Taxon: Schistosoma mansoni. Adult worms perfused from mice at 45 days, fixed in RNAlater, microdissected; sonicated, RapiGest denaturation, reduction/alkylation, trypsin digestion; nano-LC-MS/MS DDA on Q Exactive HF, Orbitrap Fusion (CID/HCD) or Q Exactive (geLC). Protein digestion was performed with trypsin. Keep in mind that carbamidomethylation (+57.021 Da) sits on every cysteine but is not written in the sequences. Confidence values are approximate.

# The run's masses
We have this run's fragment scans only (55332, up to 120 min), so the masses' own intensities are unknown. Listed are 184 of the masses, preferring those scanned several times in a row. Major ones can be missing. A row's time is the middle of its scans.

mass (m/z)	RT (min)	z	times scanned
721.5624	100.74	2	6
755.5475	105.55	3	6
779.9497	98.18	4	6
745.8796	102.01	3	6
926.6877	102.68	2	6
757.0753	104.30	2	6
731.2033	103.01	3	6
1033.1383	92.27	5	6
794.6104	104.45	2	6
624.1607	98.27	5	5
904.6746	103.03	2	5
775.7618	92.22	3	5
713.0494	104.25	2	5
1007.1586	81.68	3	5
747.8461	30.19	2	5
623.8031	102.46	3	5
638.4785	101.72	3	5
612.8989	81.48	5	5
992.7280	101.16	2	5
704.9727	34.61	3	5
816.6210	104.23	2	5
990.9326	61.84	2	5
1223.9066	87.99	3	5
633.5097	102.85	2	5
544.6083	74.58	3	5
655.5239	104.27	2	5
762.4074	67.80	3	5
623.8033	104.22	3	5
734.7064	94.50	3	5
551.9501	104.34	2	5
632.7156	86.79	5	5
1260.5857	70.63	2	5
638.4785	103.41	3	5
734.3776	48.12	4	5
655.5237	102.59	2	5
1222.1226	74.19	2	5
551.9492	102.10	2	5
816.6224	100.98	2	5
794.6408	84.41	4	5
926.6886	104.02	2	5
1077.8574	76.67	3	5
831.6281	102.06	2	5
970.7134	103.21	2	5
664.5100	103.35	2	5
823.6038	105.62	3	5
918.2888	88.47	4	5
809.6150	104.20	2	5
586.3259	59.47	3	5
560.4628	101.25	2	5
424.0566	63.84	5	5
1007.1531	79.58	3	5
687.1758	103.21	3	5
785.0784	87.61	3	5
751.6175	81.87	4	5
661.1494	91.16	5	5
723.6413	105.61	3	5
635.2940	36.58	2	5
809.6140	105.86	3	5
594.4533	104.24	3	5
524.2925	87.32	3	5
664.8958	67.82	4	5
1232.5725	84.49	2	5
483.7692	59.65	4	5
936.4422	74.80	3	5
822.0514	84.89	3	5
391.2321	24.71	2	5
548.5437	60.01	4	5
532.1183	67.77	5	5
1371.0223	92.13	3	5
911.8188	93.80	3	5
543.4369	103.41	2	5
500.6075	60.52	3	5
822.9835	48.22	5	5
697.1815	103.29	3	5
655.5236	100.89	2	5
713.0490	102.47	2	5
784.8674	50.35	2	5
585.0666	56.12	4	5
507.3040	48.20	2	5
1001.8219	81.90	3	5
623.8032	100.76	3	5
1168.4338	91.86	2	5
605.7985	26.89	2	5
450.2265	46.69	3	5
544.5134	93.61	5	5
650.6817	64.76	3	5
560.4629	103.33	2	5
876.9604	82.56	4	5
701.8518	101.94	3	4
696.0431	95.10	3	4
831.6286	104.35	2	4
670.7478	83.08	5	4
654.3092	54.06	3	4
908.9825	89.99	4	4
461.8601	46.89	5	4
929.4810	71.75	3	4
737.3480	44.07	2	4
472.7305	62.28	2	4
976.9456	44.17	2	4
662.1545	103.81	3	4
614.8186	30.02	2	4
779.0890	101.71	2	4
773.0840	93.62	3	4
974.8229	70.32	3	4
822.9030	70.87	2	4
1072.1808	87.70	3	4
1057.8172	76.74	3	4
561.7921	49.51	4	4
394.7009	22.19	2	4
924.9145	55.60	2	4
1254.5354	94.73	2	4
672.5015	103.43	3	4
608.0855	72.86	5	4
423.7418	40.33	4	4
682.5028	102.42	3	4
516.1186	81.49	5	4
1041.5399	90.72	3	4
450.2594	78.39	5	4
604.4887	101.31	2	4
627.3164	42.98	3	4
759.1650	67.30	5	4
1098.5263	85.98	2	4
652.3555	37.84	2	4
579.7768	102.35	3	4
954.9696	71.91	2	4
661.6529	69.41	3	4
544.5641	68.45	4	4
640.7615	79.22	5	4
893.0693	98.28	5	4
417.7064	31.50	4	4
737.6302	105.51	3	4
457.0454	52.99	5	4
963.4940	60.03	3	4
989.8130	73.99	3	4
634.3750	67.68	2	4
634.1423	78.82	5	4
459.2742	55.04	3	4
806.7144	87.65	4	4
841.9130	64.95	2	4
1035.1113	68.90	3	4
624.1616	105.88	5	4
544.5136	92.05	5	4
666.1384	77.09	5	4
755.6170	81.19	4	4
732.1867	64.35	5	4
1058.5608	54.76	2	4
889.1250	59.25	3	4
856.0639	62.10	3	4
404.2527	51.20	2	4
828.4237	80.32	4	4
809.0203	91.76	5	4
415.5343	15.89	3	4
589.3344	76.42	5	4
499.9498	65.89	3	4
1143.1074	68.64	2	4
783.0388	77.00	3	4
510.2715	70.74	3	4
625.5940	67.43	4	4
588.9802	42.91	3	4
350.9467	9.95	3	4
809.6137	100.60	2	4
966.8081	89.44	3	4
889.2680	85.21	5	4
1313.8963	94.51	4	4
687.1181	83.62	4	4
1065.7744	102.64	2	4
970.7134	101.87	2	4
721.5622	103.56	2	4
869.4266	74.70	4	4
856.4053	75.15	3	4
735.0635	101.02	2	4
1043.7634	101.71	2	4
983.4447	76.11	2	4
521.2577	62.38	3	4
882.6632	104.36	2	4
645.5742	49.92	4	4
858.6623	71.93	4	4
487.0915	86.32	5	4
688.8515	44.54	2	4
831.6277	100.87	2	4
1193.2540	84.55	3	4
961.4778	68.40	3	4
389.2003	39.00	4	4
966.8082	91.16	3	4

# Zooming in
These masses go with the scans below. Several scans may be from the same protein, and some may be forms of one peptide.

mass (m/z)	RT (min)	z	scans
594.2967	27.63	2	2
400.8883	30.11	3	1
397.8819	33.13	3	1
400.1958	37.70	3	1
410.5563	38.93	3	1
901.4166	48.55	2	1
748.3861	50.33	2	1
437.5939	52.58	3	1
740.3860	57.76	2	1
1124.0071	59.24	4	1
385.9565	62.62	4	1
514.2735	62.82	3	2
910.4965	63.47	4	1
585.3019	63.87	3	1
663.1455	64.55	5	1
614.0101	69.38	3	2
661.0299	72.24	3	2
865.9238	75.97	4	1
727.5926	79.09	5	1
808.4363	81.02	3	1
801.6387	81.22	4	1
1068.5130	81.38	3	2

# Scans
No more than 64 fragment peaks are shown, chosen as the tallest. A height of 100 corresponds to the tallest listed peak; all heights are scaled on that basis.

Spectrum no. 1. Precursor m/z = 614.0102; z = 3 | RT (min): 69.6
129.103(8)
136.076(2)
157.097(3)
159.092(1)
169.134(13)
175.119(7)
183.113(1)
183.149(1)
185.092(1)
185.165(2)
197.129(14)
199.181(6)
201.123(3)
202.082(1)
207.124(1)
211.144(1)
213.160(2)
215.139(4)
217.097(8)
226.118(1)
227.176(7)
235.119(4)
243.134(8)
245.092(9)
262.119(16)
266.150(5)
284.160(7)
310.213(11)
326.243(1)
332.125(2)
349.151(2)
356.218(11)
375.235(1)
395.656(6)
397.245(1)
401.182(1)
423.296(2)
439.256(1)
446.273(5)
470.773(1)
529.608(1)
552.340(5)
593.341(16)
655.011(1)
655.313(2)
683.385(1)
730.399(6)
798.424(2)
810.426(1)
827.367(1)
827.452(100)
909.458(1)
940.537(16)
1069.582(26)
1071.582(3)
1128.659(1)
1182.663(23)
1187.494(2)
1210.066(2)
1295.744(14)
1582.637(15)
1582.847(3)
Assignment: FNSPVLLEIPHFASLR (very strong, 99%)
From: Putative ankyrin 2,3/unc44 (A0A3Q0KP19)
Annotation: 157.097 int. SP-CO, 169.134 int. PV-CO, 175.119 y1, 183.113 int. SL-H2O, 183.149 int. IP-CO, 185.092 int. SP, 185.165 int. VL-CO, 197.129 int. PV, 199.181 int. LL-CO, 201.123 int. SL, 202.082 int. NS, 207.124 int. PH-CO, 211.144 int. IP, 213.160 int. VL, 215.139 int. LE-CO, 227.176 int. LL, 235.119 int. PH, 243.134 int. LE, 245.092 b2-NH3, 262.119 b2, 266.150 int. SPV-H2O, 284.160 int. SPV, 310.213 int. PVL, 326.243 int. VLL, 332.125 b3-NH3, 349.151 b3, 356.218 int. LLE, 375.235 y3, 397.245 int. SPVL, 423.296 int. PVLL, 446.273 y4, 470.773 y8²⁺, 552.340 int. PVLLE, 593.341 y5, 730.399 y6, 810.426 y7-NH3, 827.452 y7, 940.537 y8, 1069.582 y9, 1182.663 y10, 1295.744 y11

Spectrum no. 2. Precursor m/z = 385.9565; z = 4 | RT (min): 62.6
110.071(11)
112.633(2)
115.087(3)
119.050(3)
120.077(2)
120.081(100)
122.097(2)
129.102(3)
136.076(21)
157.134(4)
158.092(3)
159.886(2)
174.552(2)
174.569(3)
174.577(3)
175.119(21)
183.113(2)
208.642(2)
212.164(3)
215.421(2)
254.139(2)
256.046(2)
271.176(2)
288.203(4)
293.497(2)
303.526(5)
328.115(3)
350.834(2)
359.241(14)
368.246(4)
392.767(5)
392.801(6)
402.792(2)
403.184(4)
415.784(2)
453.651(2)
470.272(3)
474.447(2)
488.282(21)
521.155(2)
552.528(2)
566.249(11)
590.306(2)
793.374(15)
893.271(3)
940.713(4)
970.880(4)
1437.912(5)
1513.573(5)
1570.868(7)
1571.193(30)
Assignment: HQHYLNIFEALR (very strong, 99%)
From: Putative ankyrin 2,3/unc44 (A0A3Q0KP19)
Annotation: 110.071 imm(H), 120.081 imm(F), 136.076 imm(Y), 158.092 y1-NH3, 175.119 y1, 271.176 y2-NH3, 288.203 y2, 359.241 y3, 403.184 b3, 470.272 y4-H2O, 488.282 y4, 566.249 b4, 793.374 b6

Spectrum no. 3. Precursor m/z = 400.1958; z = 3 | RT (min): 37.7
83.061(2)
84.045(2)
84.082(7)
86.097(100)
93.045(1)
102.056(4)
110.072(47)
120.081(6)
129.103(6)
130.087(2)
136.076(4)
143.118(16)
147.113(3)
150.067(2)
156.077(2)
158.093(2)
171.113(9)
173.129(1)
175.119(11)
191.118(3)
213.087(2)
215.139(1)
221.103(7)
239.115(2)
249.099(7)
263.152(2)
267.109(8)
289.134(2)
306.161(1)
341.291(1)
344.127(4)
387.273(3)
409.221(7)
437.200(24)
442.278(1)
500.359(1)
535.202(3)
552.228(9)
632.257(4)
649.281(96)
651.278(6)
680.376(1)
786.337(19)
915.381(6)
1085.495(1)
Assignment: LGLEHPDMMR (very strong, 99%)
From: Putative ankyrin 2,3/unc44 (A0A3Q0KP19)
Annotation: 84.045 imm(E-H2O), 86.097 imm(L/I), 102.056 imm(E), 110.072 imm(H), 143.118 a2, 158.093 y1-NH3, 171.113 b2, 175.119 y1, 213.087 int. PD, 239.115 int. EH-CO, 249.099 int. EH-H2O, 267.109 int. EH, 289.134 y2-NH3, 306.161 y2, 344.127 int. PDM, 437.200 y3, 535.202 y4-NH3, 552.228 y4, 632.257 y5-NH3, 649.281 y5, 786.337 y6, 915.381 y7, 1085.495 y9

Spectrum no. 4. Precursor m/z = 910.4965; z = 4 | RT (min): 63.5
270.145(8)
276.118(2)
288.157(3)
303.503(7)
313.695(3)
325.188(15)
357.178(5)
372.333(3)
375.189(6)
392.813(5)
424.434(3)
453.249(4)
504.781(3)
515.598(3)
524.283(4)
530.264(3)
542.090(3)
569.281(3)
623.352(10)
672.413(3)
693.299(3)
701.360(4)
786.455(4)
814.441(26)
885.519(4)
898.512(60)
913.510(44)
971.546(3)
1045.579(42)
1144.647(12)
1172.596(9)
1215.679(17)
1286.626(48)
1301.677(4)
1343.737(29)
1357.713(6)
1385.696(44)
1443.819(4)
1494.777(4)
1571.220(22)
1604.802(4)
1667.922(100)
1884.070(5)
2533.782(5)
Assignment: IRQESSLVGSDGGVLSSTVVPQVQAVFPEGALQKR (strong, 90%)
From: Putative ankyrin 2,3/unc44 (A0A3Q0KP19)
Annotation: 270.145 int. SSL-H2O, 276.118 int. SST, 288.157 int. SSL, 325.188 int. VPQ, 375.189 int. SSTV, 453.249 int. PQVQ, 524.283 int. PQVQA, 623.352 int. PQVQAV, 672.413 y6, 701.360 b6, 814.441 b7, 885.519 a8, 898.512 y8, 913.510 b8, 1045.579 y9, 1144.647 y10, 1172.596 b11, 1215.679 y11, 1286.626 b13, 1343.737 y12, 1357.713 a14, 1385.696 b14, 1667.922 y15

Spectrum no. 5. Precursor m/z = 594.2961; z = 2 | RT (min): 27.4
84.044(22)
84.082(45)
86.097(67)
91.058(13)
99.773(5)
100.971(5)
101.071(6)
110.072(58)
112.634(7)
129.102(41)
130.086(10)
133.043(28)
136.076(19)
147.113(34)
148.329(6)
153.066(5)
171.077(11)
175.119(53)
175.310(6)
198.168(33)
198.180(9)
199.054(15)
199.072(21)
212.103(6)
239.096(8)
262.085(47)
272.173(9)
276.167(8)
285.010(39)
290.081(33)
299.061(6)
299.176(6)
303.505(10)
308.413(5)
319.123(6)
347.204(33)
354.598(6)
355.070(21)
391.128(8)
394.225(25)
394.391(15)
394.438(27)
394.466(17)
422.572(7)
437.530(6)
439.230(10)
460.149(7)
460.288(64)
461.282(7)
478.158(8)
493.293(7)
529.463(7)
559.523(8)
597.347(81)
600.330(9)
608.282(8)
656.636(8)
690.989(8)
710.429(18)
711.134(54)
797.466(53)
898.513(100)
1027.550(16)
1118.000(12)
Assignment: CETSLHLATR (very strong, 99%)
From: Putative ankyrin 2,3/unc44 (A0A3Q0KP19)
Annotation: 84.044 imm(E-H2O), 86.097 imm(L/I), 110.072 imm(H), 133.043 a1, 175.119 y1, 262.085 a2, 276.167 y2, 290.081 b2, 299.176 y5²⁺, 347.204 y3, 391.128 b3, 439.230 int. TSLH, 460.149 b4-H2O, 460.288 y4, 478.158 b4, 597.347 y5, 710.429 y6, 797.466 y7, 898.513 y8, 1027.550 y9

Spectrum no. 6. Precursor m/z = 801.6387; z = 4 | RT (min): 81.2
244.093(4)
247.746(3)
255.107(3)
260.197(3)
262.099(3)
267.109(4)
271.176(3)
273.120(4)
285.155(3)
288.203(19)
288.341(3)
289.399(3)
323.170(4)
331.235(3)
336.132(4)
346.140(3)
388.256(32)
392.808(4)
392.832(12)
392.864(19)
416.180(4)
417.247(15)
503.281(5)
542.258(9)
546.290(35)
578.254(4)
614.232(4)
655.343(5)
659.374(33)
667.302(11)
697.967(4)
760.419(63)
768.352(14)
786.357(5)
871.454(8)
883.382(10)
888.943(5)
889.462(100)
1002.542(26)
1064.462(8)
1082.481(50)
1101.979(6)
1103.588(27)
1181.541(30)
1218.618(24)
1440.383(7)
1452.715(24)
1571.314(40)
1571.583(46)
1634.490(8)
Assignment: EHSLEATDQAVQSAVGQSFDTLETLEELR (very strong, 99%)
From: Putative ankyrin 2,3/unc44 (A0A3Q0KP19)
Annotation: 244.093 int. DQ, 255.107 int. GQS-H2O, 267.109 b2, 271.176 y2-NH3, 273.120 int. GQS, 285.155 int. VGQ, 288.203 y2, 336.132 b3-H2O, 416.180 int. ATDQ, 417.247 y3, 546.290 y4, 578.254 b5-H2O, 659.374 y5, 667.302 b6, 760.419 y6, 768.352 b7, 871.454 y7-H2O, 883.382 b8, 889.462 y7, 1002.542 y8, 1064.462 b10-H2O, 1082.481 b10, 1103.588 y9, 1181.541 b11, 1218.618 y10, 1452.715 y12

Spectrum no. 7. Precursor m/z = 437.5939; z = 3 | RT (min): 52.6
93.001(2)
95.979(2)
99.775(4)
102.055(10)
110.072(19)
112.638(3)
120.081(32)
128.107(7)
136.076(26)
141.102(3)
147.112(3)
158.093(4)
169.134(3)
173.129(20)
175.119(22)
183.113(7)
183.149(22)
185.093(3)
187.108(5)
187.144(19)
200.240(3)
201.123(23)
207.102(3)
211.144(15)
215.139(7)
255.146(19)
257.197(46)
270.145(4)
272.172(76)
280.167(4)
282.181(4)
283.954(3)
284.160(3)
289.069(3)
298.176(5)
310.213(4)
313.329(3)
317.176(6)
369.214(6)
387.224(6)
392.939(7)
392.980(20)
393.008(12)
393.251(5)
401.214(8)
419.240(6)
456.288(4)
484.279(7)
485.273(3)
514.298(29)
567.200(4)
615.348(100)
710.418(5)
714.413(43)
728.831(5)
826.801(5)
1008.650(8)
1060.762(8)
Assignment: VTVSPIVTLEPR (very strong, 99%)
From: Putative ankyrin 2,3/unc44 (A0A3Q0KP19)
Annotation: 102.055 imm(E), 158.093 y1-NH3, 173.129 a2, 175.119 y1, 183.113 b2-H2O, 183.149 int. PI-CO, 185.093 int. SP, 187.108 int. VS, 187.144 int. TL-CO, 201.123 b2, 211.144 int. PI, 215.139 int. TL, 255.146 y2-NH3, 272.172 y2, 280.167 int. SPI-H2O, 282.181 b3-H2O, 284.160 int. VSP, 298.176 int. SPI, 310.213 int. PIV, 369.214 b4-H2O, 387.224 b4, 401.214 y3, 484.279 b5, 514.298 y4, 615.348 y5, 714.413 y6

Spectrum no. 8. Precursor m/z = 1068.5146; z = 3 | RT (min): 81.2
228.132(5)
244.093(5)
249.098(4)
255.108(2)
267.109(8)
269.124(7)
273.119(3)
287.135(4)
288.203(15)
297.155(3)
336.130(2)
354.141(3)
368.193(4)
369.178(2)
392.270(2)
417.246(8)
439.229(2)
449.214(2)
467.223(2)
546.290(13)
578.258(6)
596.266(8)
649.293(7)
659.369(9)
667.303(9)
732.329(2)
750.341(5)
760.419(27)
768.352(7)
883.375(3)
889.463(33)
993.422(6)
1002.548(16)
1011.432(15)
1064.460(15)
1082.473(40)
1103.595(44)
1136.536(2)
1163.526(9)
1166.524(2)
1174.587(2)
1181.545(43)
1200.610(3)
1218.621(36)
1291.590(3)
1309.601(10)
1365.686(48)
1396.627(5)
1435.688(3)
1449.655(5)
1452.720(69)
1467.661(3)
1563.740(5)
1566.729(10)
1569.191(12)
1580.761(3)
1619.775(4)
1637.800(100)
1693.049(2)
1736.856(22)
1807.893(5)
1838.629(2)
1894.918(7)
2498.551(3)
Same neutral mass as scan 6, at another charge and at about the same time. The peaks in common include that scan's y4, y5, y6, y7, y8, y9, y10 and y12.
Assignment: EHSLEATDQAVQSAVGQSFDTLETLEELR (very strong, 99%)
From: Putative ankyrin 2,3/unc44 (A0A3Q0KP19)
Annotation: 228.132 int. VQ, 244.093 int. DQ, 249.098 b2-H2O, 255.108 int. GQS-H2O, 267.109 b2, 269.124 int. QSA-H2O, 273.119 int. GQS, 287.135 int. QSA, 288.203 y2, 336.130 b3-H2O, 354.141 b3, 417.246 y3, 439.229 a4, 449.214 b4-H2O, 467.223 b4, 546.290 y4, 578.258 b5-H2O, 596.266 b5, 649.293 b6-H2O, 659.369 y5, 667.303 b6, 750.341 b7-H2O, 760.419 y6, 768.352 b7, 883.375 b8, 889.463 y7, 993.422 b9-H2O, 1002.548 y8, 1011.432 b9, 1064.460 b10-H2O, 1082.473 b10, 1103.595 y9, 1163.526 b11-H2O, 1181.545 b11, 1200.610 y10-H2O, 1218.621 y10, 1291.590 b12-H2O, 1309.601 b12, 1365.686 y11, 1396.627 b13, 1435.688 y12-NH3, 1449.655 b14-H2O, 1452.720 y12, 1467.661 b14, 1563.740 y13-NH3, 1566.729 b15, 1580.761 y13, 1619.775 y14-H2O, 1637.800 y14, 1736.856 y15, 1807.893 y16, 1894.918 y17

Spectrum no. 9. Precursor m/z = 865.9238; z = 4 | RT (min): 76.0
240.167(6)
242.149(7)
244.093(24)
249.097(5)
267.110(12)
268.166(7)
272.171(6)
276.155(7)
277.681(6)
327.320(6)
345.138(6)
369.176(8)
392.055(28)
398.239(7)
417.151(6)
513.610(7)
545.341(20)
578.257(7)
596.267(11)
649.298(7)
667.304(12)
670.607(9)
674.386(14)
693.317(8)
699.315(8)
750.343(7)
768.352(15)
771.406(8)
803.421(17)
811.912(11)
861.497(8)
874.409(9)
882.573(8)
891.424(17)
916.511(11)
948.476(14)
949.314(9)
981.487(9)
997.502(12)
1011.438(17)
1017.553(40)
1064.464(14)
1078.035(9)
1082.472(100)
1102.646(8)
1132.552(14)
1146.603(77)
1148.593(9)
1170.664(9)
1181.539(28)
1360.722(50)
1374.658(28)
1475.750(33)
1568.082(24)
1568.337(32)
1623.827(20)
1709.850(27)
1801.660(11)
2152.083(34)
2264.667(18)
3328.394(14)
Compared with scan 6, the neutral mass is about 257.14 Da heavier. Shared peaks include scan 6's b2, b6, b7, b10 and b11. Shifted by that mass: that scan's y2 to 545.341 (y4 here), y3 to 674.386 (y5 here), y4 to 803.421 (y6 here), y5 to 916.511 (y7 here), y6 to 1017.553 (y8 here).
Assignment: EHSLEATDQAVQSAVGQSFDTLETLEELREK (very strong, 99%)
From: Putative ankyrin 2,3/unc44 (A0A3Q0KP19)
Annotation: 244.093 int. DQ, 249.097 b2-H2O, 267.110 b2, 276.155 y2, 345.138 int. TDQ, 545.341 y4, 578.257 b5-H2O, 596.267 b5, 649.298 b6-H2O, 667.304 b6, 674.386 y5, 750.343 b7-H2O, 768.352 b7, 803.421 y6, 811.912 y13²⁺, 916.511 y7, 997.502 y17²⁺, 1011.438 b9, 1017.553 y8, 1064.464 b10-H2O, 1082.472 b10, 1146.603 y9, 1181.539 b11, 1360.722 y11, 1475.750 y12, 1709.850 y14, 2152.083 y19

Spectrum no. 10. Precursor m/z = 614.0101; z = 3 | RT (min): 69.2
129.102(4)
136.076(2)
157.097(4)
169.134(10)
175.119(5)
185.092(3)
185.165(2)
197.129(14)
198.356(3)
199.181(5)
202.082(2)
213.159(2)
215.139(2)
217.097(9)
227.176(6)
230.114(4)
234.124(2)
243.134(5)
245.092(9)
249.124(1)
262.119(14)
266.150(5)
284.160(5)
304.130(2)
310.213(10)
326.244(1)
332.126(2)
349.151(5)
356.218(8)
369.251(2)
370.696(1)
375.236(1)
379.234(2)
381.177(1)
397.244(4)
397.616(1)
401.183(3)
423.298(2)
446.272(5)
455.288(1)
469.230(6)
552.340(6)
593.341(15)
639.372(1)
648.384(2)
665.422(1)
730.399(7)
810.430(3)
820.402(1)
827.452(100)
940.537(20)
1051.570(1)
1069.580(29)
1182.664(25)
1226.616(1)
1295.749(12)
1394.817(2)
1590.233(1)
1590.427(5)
Same precursor as scan 1 and at about the same time. Recurring here: scan 1's y4, y5, y6, y7, y8, y9, y10 and y11.
Assignment: FNSPVLLEIPHFASLR (very strong, 99%)
From: Putative ankyrin 2,3/unc44 (A0A3Q0KP19)
Annotation: 157.097 int. SP-CO, 169.134 int. PV-CO, 175.119 y1, 185.092 int. SP, 185.165 int. VL-CO, 197.129 int. PV, 199.181 int. LL-CO, 202.082 int. NS, 213.159 int. VL, 215.139 int. LE-CO, 227.176 int. LL, 234.124 a2, 243.134 int. LE, 245.092 b2-NH3, 262.119 b2, 266.150 int. SPV-H2O, 284.160 int. SPV, 310.213 int. PVL, 326.244 int. VLL, 332.126 b3-NH3, 349.151 b3, 356.218 int. LLE, 375.236 y3, 397.244 int. SPVL, 423.298 int. PVLL, 446.272 y4, 455.288 int. VLLE, 552.340 int. PVLLE, 593.341 y5, 639.372 y11-H2O²⁺, 665.422 int. PVLLEI, 730.399 y6, 810.430 y7-NH3, 827.452 y7, 940.537 y8, 1051.570 y9-H2O, 1069.580 y9, 1182.664 y10, 1295.749 y11, 1394.817 y12

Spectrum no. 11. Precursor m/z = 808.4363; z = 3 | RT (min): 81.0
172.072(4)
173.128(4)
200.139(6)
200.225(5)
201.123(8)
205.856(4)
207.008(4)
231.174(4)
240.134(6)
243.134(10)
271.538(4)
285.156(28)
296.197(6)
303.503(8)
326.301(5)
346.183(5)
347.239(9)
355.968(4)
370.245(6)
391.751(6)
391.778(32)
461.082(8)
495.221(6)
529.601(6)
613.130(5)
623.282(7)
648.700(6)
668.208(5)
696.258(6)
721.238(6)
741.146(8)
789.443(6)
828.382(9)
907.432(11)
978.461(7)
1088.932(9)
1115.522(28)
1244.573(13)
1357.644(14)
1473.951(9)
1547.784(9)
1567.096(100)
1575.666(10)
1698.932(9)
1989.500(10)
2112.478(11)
Assignment: IGNLELVTLLLEHAANVQCSTK (strong, 90%)
From: Putative ankyrin 2,3/unc44 (A0A3Q0KP19)
Annotation: 285.156 b3, 495.221 y4, 623.282 y5, 907.432 y8, 978.461 y9, 1115.522 y10, 1244.573 y11, 1357.644 y12

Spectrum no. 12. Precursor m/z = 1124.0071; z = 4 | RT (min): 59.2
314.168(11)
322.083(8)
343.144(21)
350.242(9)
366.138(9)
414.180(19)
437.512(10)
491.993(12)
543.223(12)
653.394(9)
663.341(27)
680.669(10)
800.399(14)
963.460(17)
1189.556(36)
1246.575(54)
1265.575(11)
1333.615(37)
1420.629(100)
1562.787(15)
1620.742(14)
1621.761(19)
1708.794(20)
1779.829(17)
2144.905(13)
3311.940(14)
Assignment: QVTTCVESWEHENTDELPMNAELASSISSGPEYHNSSLSR at M+1 (weak, 55%)
From: Putative ankyrin 2,3/unc44 (A0A3Q0KP19), if the peptide is right
Annotation: 314.168 int. AEL, 343.144 int. PMN, 414.180 int. PMNA, 543.223 int. PMNAE, 663.341 y6, 800.399 y7, 963.460 y8, 1189.556 y10, 1246.575 y11, 1265.575 y24-NH3²⁺, 1333.615 y12, 1420.629 y13, 1620.742 y15

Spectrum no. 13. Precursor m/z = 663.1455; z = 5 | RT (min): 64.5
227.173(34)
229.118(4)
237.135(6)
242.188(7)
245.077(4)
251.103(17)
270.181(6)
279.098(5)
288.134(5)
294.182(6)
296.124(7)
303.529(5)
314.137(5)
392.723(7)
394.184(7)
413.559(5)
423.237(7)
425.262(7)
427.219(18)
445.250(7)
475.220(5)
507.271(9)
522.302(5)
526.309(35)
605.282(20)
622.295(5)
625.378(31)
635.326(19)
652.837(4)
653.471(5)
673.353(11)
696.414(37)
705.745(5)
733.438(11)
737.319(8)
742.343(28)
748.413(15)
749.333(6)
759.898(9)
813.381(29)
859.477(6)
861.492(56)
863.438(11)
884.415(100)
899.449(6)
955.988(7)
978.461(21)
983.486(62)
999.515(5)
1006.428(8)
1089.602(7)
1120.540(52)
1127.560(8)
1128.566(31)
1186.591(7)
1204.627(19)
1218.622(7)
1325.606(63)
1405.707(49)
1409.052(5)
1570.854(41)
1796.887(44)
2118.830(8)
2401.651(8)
Assignment: LLLQHGAQIDDPTIDYLTALHVAAHCGNVR (very strong, 99%)
From: Putative ankyrin 2,3/unc44 (A0A3Q0KP19)
Annotation: 227.173 b2, 229.118 int. ID, 237.135 int. HV, 251.103 int. DY-CO, 279.098 int. DY, 294.182 b5-H2O²⁺, 296.124 int. DPT-H2O, 314.137 int. DPT, 394.184 int. QHGA, 423.237 int. TALH, 427.219 int. DPTI, 445.250 y4, 605.282 y5, 652.837 y12²⁺, 733.438 b7, 742.343 y6, 759.898 y14²⁺, 813.381 y7, 861.492 b8, 884.415 y8, 983.486 y9, 1089.602 b10, 1120.540 y10, 1204.627 b11, 1405.707 y13, 1796.887 y16

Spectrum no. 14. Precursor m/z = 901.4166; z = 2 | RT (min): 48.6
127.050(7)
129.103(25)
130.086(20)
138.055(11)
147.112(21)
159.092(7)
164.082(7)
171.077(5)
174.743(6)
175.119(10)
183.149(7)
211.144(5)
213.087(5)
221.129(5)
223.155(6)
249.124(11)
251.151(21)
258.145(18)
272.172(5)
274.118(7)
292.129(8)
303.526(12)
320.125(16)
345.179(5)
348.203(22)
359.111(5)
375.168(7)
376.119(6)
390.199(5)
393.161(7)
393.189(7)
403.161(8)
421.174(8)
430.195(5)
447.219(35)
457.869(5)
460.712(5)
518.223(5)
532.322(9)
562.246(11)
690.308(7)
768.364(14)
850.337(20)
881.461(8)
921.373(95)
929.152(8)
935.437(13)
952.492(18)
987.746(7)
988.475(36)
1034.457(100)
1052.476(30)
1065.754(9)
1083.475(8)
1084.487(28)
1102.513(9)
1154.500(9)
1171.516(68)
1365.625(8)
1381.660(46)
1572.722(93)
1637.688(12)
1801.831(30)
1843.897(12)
Assignment: N[+0.9840]GFTPLHLACQDGNEK (very strong, 98%)
From: Putative ankyrin 2,3/unc44 (A0A3Q0KP19)
Annotation: 129.103 y1-H2O, 130.086 y1-NH3, 147.112 y1, 183.149 int. PL-CO, 211.144 int. PL, 221.129 int. FT-CO, 223.155 int. LH-CO, 249.124 int. FT, 251.151 int. LH, 258.145 y2-H2O, 292.129 a3, 320.125 b3, 348.203 int. PLH, 390.199 y3, 403.161 b4-H2O, 421.174 b4, 430.195 y4-NH3, 447.219 y4, 518.223 b5, 532.322 int. PLHLA, 562.246 y5, 690.308 y6, 768.364 b7, 850.337 y7, 881.461 b8, 921.373 y8, 952.492 b9, 1034.457 y9, 1154.500 y10-NH3, 1171.516 y10, 1381.660 y12, 1637.688 b15-H2O

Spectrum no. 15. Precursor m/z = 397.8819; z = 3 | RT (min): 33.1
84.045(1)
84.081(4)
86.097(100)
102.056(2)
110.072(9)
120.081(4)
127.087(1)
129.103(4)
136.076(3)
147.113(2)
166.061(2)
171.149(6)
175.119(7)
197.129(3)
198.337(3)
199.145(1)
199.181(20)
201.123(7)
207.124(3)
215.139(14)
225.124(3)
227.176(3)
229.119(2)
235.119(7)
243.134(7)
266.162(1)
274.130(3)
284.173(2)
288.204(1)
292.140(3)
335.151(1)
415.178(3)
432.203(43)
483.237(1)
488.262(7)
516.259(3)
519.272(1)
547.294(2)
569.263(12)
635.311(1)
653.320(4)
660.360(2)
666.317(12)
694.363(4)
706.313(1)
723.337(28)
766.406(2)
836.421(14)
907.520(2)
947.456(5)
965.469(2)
Assignment: IIELGPHPCR (very strong, 99%)
From: Putative ankyrin 2,3/unc44 (A0A3Q0KP19)
Annotation: 84.045 imm(E-H2O), 86.097 imm(L/I), 102.056 imm(E), 110.072 imm(H), 175.119 y1, 199.181 a2, 207.124 int. PH-CO, 215.139 int. IE-CO, 225.124 int. IE-H2O, 227.176 b2, 235.119 int. PH, 243.134 int. IE, 292.140 int. GPH, 335.151 y2, 415.178 y3-NH3, 432.203 y3, 483.237 y8²⁺, 569.263 y4, 666.317 y5, 706.313 y6-NH3, 723.337 y6, 836.421 y7, 947.456 y8-H2O, 965.469 y8

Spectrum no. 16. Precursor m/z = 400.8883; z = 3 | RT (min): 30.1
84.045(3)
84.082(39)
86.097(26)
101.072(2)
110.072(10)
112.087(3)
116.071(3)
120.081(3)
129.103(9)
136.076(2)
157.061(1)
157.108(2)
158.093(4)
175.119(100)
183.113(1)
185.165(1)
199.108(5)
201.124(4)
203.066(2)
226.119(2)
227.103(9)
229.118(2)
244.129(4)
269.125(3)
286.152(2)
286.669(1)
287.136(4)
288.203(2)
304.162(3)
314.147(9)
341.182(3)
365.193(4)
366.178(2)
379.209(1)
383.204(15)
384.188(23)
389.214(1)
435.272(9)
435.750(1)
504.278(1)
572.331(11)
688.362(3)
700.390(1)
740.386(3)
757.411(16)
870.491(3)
Assignment: KSDIGQHFLR (strong, 85%); KDSIGQHFLR (very weak, 10%)
From: Putative ankyrin 2,3/unc44 (A0A3Q0KP19)
Annotation, assuming the first: 84.045 imm(Q-NH3), 84.082 imm(K-NH3), 86.097 imm(L/I), 101.072 imm(Q), 110.072 imm(H), 112.087 imm(R-NH3), 120.081 imm(F), 157.108 y1-H2O, 158.093 y1-NH3, 175.119 y1, 199.108 b2-NH3, 201.124 int. DI-CO, 203.066 int. SD, 229.118 int. DI, 286.669 y4²⁺, 288.203 y2, 379.209 y6²⁺, 435.272 y3, 435.750 y7²⁺, 572.331 y4, 700.390 y5, 740.386 y6-NH3, 757.411 y6, 870.491 y7

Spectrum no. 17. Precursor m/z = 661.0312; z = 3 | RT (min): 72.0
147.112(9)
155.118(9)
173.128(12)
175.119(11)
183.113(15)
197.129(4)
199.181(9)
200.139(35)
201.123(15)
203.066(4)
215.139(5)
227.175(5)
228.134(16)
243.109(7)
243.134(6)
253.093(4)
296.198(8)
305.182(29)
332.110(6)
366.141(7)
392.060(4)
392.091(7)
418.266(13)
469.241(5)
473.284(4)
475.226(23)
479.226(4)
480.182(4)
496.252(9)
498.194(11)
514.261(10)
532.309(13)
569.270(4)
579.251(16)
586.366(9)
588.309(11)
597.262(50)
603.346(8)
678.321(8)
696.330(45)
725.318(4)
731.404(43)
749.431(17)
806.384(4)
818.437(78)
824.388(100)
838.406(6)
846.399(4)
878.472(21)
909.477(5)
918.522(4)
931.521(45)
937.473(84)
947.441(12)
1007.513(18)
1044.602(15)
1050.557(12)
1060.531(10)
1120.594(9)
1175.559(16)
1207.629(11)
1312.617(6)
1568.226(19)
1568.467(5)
Assignment: SGHDTVVQLLLSAGANISAK (very strong, 99%)
From: Putative ankyrin 2,3/unc44 (A0A3Q0KP19)
Annotation: 147.112 y1, 199.181 int. LL-CO, 200.139 y2-H2O, 201.123 y2-NH3, 227.175 int. LL, 228.134 int. VQ, 243.109 int. GAN, 253.093 int. HD, 305.182 y3, 418.266 y4, 469.241 b9²⁺, 480.182 b5-H2O, 498.194 b5, 532.309 y5, 569.270 a6, 579.251 b6-H2O, 597.262 b6, 603.346 y6, 678.321 b7-H2O, 696.330 b7, 731.404 y8, 806.384 b8-H2O, 818.437 y9, 824.388 b8, 909.477 b19-NH3²⁺, 931.521 y10, 937.473 b9, 1044.602 y11, 1050.557 b10
Probable co-eluting peptide: ISLEEYLNALR, 2+, precursor 660.86. Ions: 175.119 y1, 473.284 y4, 586.366 y5, 749.431 y6, 878.472 y7, 1007.513 y8, 1120.594 y9, 1207.629 y10

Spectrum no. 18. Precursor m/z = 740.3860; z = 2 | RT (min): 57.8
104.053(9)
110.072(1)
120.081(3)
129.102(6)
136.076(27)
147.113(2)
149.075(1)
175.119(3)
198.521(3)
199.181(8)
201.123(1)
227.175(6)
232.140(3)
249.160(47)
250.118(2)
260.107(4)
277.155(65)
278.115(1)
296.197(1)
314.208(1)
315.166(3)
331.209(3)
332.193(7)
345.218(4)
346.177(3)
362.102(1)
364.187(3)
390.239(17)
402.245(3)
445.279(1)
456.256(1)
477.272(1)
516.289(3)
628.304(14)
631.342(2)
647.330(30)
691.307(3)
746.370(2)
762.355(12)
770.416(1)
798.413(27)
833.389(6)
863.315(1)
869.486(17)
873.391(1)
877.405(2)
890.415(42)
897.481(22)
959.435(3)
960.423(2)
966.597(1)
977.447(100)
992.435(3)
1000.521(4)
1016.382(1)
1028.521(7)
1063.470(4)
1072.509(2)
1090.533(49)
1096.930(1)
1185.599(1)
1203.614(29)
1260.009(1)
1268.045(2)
Assignment: YLLLSGADMNAVGR (very strong, 99%)
From: Putative ankyrin 2,3/unc44 (A0A3Q0KP19)
Annotation: 104.053 imm(M), 136.076 imm(Y), 175.119 y1, 199.181 int. LL-CO, 201.123 int. LS, 227.175 int. LL, 232.140 y2, 249.160 a2, 277.155 b2, 296.197 int. LLS-H2O, 314.208 int. LLS, 331.209 y3, 390.239 b3, 402.245 y4, 516.289 y5, 647.330 y6, 762.355 y7, 833.389 y8, 873.391 y9-NH3, 890.415 y9, 959.435 y10-H2O, 960.423 y10-NH3, 977.447 y10, 1090.533 y11, 1185.599 y12-H2O, 1203.614 y12

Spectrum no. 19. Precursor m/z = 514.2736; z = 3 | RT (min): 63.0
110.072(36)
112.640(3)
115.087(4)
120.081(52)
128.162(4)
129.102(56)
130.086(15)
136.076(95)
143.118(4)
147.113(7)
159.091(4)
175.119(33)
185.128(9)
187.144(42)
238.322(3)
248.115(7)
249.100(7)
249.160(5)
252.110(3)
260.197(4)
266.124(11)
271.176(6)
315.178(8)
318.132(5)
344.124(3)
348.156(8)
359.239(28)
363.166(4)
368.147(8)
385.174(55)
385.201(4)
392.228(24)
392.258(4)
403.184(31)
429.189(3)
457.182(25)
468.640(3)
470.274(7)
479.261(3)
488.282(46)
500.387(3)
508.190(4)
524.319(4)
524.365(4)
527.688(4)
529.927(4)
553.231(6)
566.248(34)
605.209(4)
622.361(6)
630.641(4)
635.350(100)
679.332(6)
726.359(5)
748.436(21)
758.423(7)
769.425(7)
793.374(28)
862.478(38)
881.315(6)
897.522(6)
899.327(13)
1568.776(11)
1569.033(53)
Same neutral mass as scan 2, in a different charge state and at about the same time. The peaks in common include that scan's b3, b4, b6, y1, y3 and y4.
Assignment: HQHYLNIFEALR (very strong, 99%)
From: Putative ankyrin 2,3/unc44 (A0A3Q0KP19)
Annotation: 110.072 imm(H), 120.081 imm(F), 136.076 imm(Y), 175.119 y1, 185.128 int. AL, 248.115 b2-H2O, 249.100 b2-NH3, 266.124 b2, 271.176 y2-NH3, 348.156 int. FEA, 359.239 y3, 385.174 b3-H2O, 403.184 b3, 429.189 int. QHY, 470.274 y4-H2O, 488.282 y4, 566.248 b4, 635.350 y5, 679.332 b5, 748.436 y6, 793.374 b6, 862.478 y7

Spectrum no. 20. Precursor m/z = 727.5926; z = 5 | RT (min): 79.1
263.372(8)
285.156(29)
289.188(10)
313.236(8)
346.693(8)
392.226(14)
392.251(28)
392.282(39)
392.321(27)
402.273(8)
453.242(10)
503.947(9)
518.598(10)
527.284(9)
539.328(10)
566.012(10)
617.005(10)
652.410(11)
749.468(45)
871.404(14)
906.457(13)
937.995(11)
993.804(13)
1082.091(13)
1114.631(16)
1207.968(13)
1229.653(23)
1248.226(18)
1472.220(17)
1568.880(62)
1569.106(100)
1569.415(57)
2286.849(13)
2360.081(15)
Assignment: IGNLELVTLLLEHAANVQCSTKDTYTPLHLAAK (strong, 90%)
From: Putative ankyrin 2,3/unc44 (A0A3Q0KP19)
Annotation: 285.156 b3, 289.188 y3, 402.273 y4, 527.284 b5, 539.328 y5, 652.410 y6, 749.468 y7, 1114.631 y10, 1229.653 y11

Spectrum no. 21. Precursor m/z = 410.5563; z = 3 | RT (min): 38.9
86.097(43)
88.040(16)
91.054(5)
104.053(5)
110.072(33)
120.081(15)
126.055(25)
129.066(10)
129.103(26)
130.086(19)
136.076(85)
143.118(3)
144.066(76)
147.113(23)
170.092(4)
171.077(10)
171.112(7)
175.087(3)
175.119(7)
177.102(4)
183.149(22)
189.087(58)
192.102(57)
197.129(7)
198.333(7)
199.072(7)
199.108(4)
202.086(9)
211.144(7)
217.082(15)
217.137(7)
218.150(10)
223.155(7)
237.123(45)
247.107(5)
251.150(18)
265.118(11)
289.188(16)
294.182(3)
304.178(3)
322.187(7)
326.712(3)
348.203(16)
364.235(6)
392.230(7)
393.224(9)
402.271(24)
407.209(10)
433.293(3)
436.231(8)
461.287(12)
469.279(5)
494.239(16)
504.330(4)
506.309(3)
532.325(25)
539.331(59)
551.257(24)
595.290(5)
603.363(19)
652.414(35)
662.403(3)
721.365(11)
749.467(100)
Compared with scan 20, this peptide measures about 2404.28 Da lighter. Shared peaks include scan 20's y3, y4, y5, y6 and y7.
Assignment: DTYTPLHLAAK (very strong, 99%)
From: Putative ankyrin 2,3/unc44 (A0A3Q0KP19)
Annotation: 86.097 imm(L/I), 88.040 a1, 110.072 imm(H), 129.103 y1-H2O, 130.086 y1-NH3, 136.076 imm(Y), 147.113 y1, 171.112 int. TP-CO, 183.149 int. PL-CO, 189.087 a2, 199.072 b2-H2O, 199.108 int. TP, 211.144 int. PL, 217.082 b2, 218.150 y2, 223.155 int. LH-CO, 237.123 int. TY-CO, 247.107 int. TY-H2O, 251.150 int. LH, 265.118 int. TY, 289.188 y3, 322.187 int. HLA, 326.712 y6²⁺, 348.203 int. PLH, 364.235 int. LHL, 393.224 int. HLAA, 402.271 y4, 461.287 int. PLHL, 532.325 int. PLHLA, 539.331 y5, 603.363 int. PLHLAA, 652.414 y6, 749.467 y7

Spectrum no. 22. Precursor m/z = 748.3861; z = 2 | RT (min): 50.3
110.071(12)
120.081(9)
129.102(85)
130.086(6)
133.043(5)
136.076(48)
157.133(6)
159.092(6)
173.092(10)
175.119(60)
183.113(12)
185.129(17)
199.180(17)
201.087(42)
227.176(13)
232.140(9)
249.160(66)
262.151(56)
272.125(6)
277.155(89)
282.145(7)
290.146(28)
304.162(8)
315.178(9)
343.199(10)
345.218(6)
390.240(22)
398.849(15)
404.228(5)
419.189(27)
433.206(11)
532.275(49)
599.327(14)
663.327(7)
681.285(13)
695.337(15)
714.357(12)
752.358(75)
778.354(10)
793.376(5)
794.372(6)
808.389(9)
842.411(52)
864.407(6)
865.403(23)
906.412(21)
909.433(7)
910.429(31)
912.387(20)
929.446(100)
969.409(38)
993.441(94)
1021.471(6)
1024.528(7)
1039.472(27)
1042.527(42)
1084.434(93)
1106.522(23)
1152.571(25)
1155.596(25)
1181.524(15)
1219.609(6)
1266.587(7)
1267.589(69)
Relative to scan 18, the neutral mass is about 16.00 Da heavier. Shared peaks include that scan's b2, b3, y1 and y2. Shifted by that mass: that scan's y6 to 663.327, y7 to 778.354, y9 to 906.412, y10 to 993.441, y11 to 1106.522.
Assignment: YLLLSGADM[+15.9949]NAVGR (very strong, 99%)
From: Putative ankyrin 2,3/unc44 (A0A3Q0KP19)
Annotation: 136.076 imm(Y), 175.119 y1, 232.140 y2, 249.160 a2, 277.155 b2, 390.240 b3, 599.327 y6-CH4SO, 663.327 y6, 714.357 y7-CH4SO, 778.354 y7, 842.411 y9-CH4SO, 906.412 y9, 929.446 y10-CH4SO, 993.441 y10, 1042.527 y11-CH4SO, 1106.522 y11, 1219.609 y12

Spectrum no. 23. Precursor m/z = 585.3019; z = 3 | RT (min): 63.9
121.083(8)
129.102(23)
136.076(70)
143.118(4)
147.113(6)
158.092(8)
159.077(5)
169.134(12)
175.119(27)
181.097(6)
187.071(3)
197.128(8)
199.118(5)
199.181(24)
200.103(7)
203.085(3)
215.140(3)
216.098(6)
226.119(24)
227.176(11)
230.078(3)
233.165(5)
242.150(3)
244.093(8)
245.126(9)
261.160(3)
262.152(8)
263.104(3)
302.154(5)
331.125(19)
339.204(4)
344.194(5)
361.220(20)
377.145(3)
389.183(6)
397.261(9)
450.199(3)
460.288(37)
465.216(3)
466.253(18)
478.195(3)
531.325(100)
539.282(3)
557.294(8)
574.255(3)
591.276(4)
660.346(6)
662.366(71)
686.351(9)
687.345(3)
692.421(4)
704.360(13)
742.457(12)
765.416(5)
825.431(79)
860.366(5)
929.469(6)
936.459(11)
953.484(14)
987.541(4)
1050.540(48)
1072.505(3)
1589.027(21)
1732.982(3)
Assignment: ILTNDFPQYMAVVSR (very strong, 99%)
From: Putative ankyrin 2,3/unc44 (A0A3Q0KP19)
Annotation: 136.076 imm(Y), 158.092 y1-NH3, 175.119 y1, 197.128 int. LT-H2O, 199.181 a2, 203.085 int. MA, 215.140 int. LT, 216.098 int. TN, 226.119 int. PQ, 227.176 b2, 230.078 int. ND, 245.126 y2-NH3, 262.152 y2, 263.104 int. DF, 302.154 int. MAV, 331.125 int. TND, 344.194 y3-NH3, 361.220 y3, 377.145 int. NDF, 389.183 int. PQY, 460.288 y4, 465.216 int. YMAV, 478.195 int. TNDF, 531.325 y5, 539.282 b5-H2O, 557.294 b5, 662.366 y6, 686.351 b6-H2O, 704.360 b6, 825.431 y7, 929.469 b8, 936.459 y8-NH3, 953.484 y8, 1050.540 y9

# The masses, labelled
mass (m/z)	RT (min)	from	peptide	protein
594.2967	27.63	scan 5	CETSLHLATR	Putative ankyrin 2,3/unc44 (A0A3Q0KP19)
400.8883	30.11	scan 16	KSDIGQHFLR	Putative ankyrin 2,3/unc44 (A0A3Q0KP19)
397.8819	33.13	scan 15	IIELGPHPCR	Putative ankyrin 2,3/unc44 (A0A3Q0KP19)
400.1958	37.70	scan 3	LGLEHPDMMR	Putative ankyrin 2,3/unc44 (A0A3Q0KP19)
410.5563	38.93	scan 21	DTYTPLHLAAK	Putative ankyrin 2,3/unc44 (A0A3Q0KP19)
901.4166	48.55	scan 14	N[+0.9840]GFTPLHLACQDGNEK	Putative ankyrin 2,3/unc44 (A0A3Q0KP19)
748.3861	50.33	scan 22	YLLLSGADM[+15.9949]NAVGR	Putative ankyrin 2,3/unc44 (A0A3Q0KP19)
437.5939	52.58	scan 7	VTVSPIVTLEPR	Putative ankyrin 2,3/unc44 (A0A3Q0KP19)
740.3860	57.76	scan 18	YLLLSGADMNAVGR	Putative ankyrin 2,3/unc44 (A0A3Q0KP19)
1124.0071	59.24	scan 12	QVTTCVESWEHENTDELPMNAELASSISSGPEYHNSSLSR at M+1 (uncertain)	Putative ankyrin 2,3/unc44 (A0A3Q0KP19), if the peptide is right
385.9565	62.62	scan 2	HQHYLNIFEALR	Putative ankyrin 2,3/unc44 (A0A3Q0KP19)
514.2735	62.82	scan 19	HQHYLNIFEALR	Putative ankyrin 2,3/unc44 (A0A3Q0KP19)
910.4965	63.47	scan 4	IRQESSLVGSDGGVLSSTVVPQVQAVFPEGALQKR	Putative ankyrin 2,3/unc44 (A0A3Q0KP19)
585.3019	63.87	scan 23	ILTNDFPQYMAVVSR	Putative ankyrin 2,3/unc44 (A0A3Q0KP19)
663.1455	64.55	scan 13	LLLQHGAQIDDPTIDYLTALHVAAHCGNVR	Putative ankyrin 2,3/unc44 (A0A3Q0KP19)
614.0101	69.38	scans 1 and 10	FNSPVLLEIPHFASLR	Putative ankyrin 2,3/unc44 (A0A3Q0KP19)
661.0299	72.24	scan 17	SGHDTVVQLLLSAGANISAK	Putative ankyrin 2,3/unc44 (A0A3Q0KP19)
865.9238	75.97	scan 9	EHSLEATDQAVQSAVGQSFDTLETLEELREK	Putative ankyrin 2,3/unc44 (A0A3Q0KP19)
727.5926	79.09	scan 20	IGNLELVTLLLEHAANVQCSTKDTYTPLHLAAK	Putative ankyrin 2,3/unc44 (A0A3Q0KP19)
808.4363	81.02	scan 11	IGNLELVTLLLEHAANVQCSTK	Putative ankyrin 2,3/unc44 (A0A3Q0KP19)
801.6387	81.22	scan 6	EHSLEATDQAVQSAVGQSFDTLETLEELR	Putative ankyrin 2,3/unc44 (A0A3Q0KP19)
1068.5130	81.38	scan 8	EHSLEATDQAVQSAVGQSFDTLETLEELR	Putative ankyrin 2,3/unc44 (A0A3Q0KP19)

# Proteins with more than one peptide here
- Scans 1, 2, 3, 4, 5, 6, 7, 8, 9, 10, 11, 13, 14, 15, 16, 17, 18, 19, 20, 21, 22 and 23: 18 peptides of Putative ankyrin 2,3/unc44 (A0A3Q0KP19). These scans cover residues 21-30, 295-314, 336-365, 450-459, 493-525, 567-580, 668-683, 810-821, 870-879, 1110-1135, 1154-1184, 1189-1238 and 1261-1272 of its 2201 residues. Scan 12 may belong here too.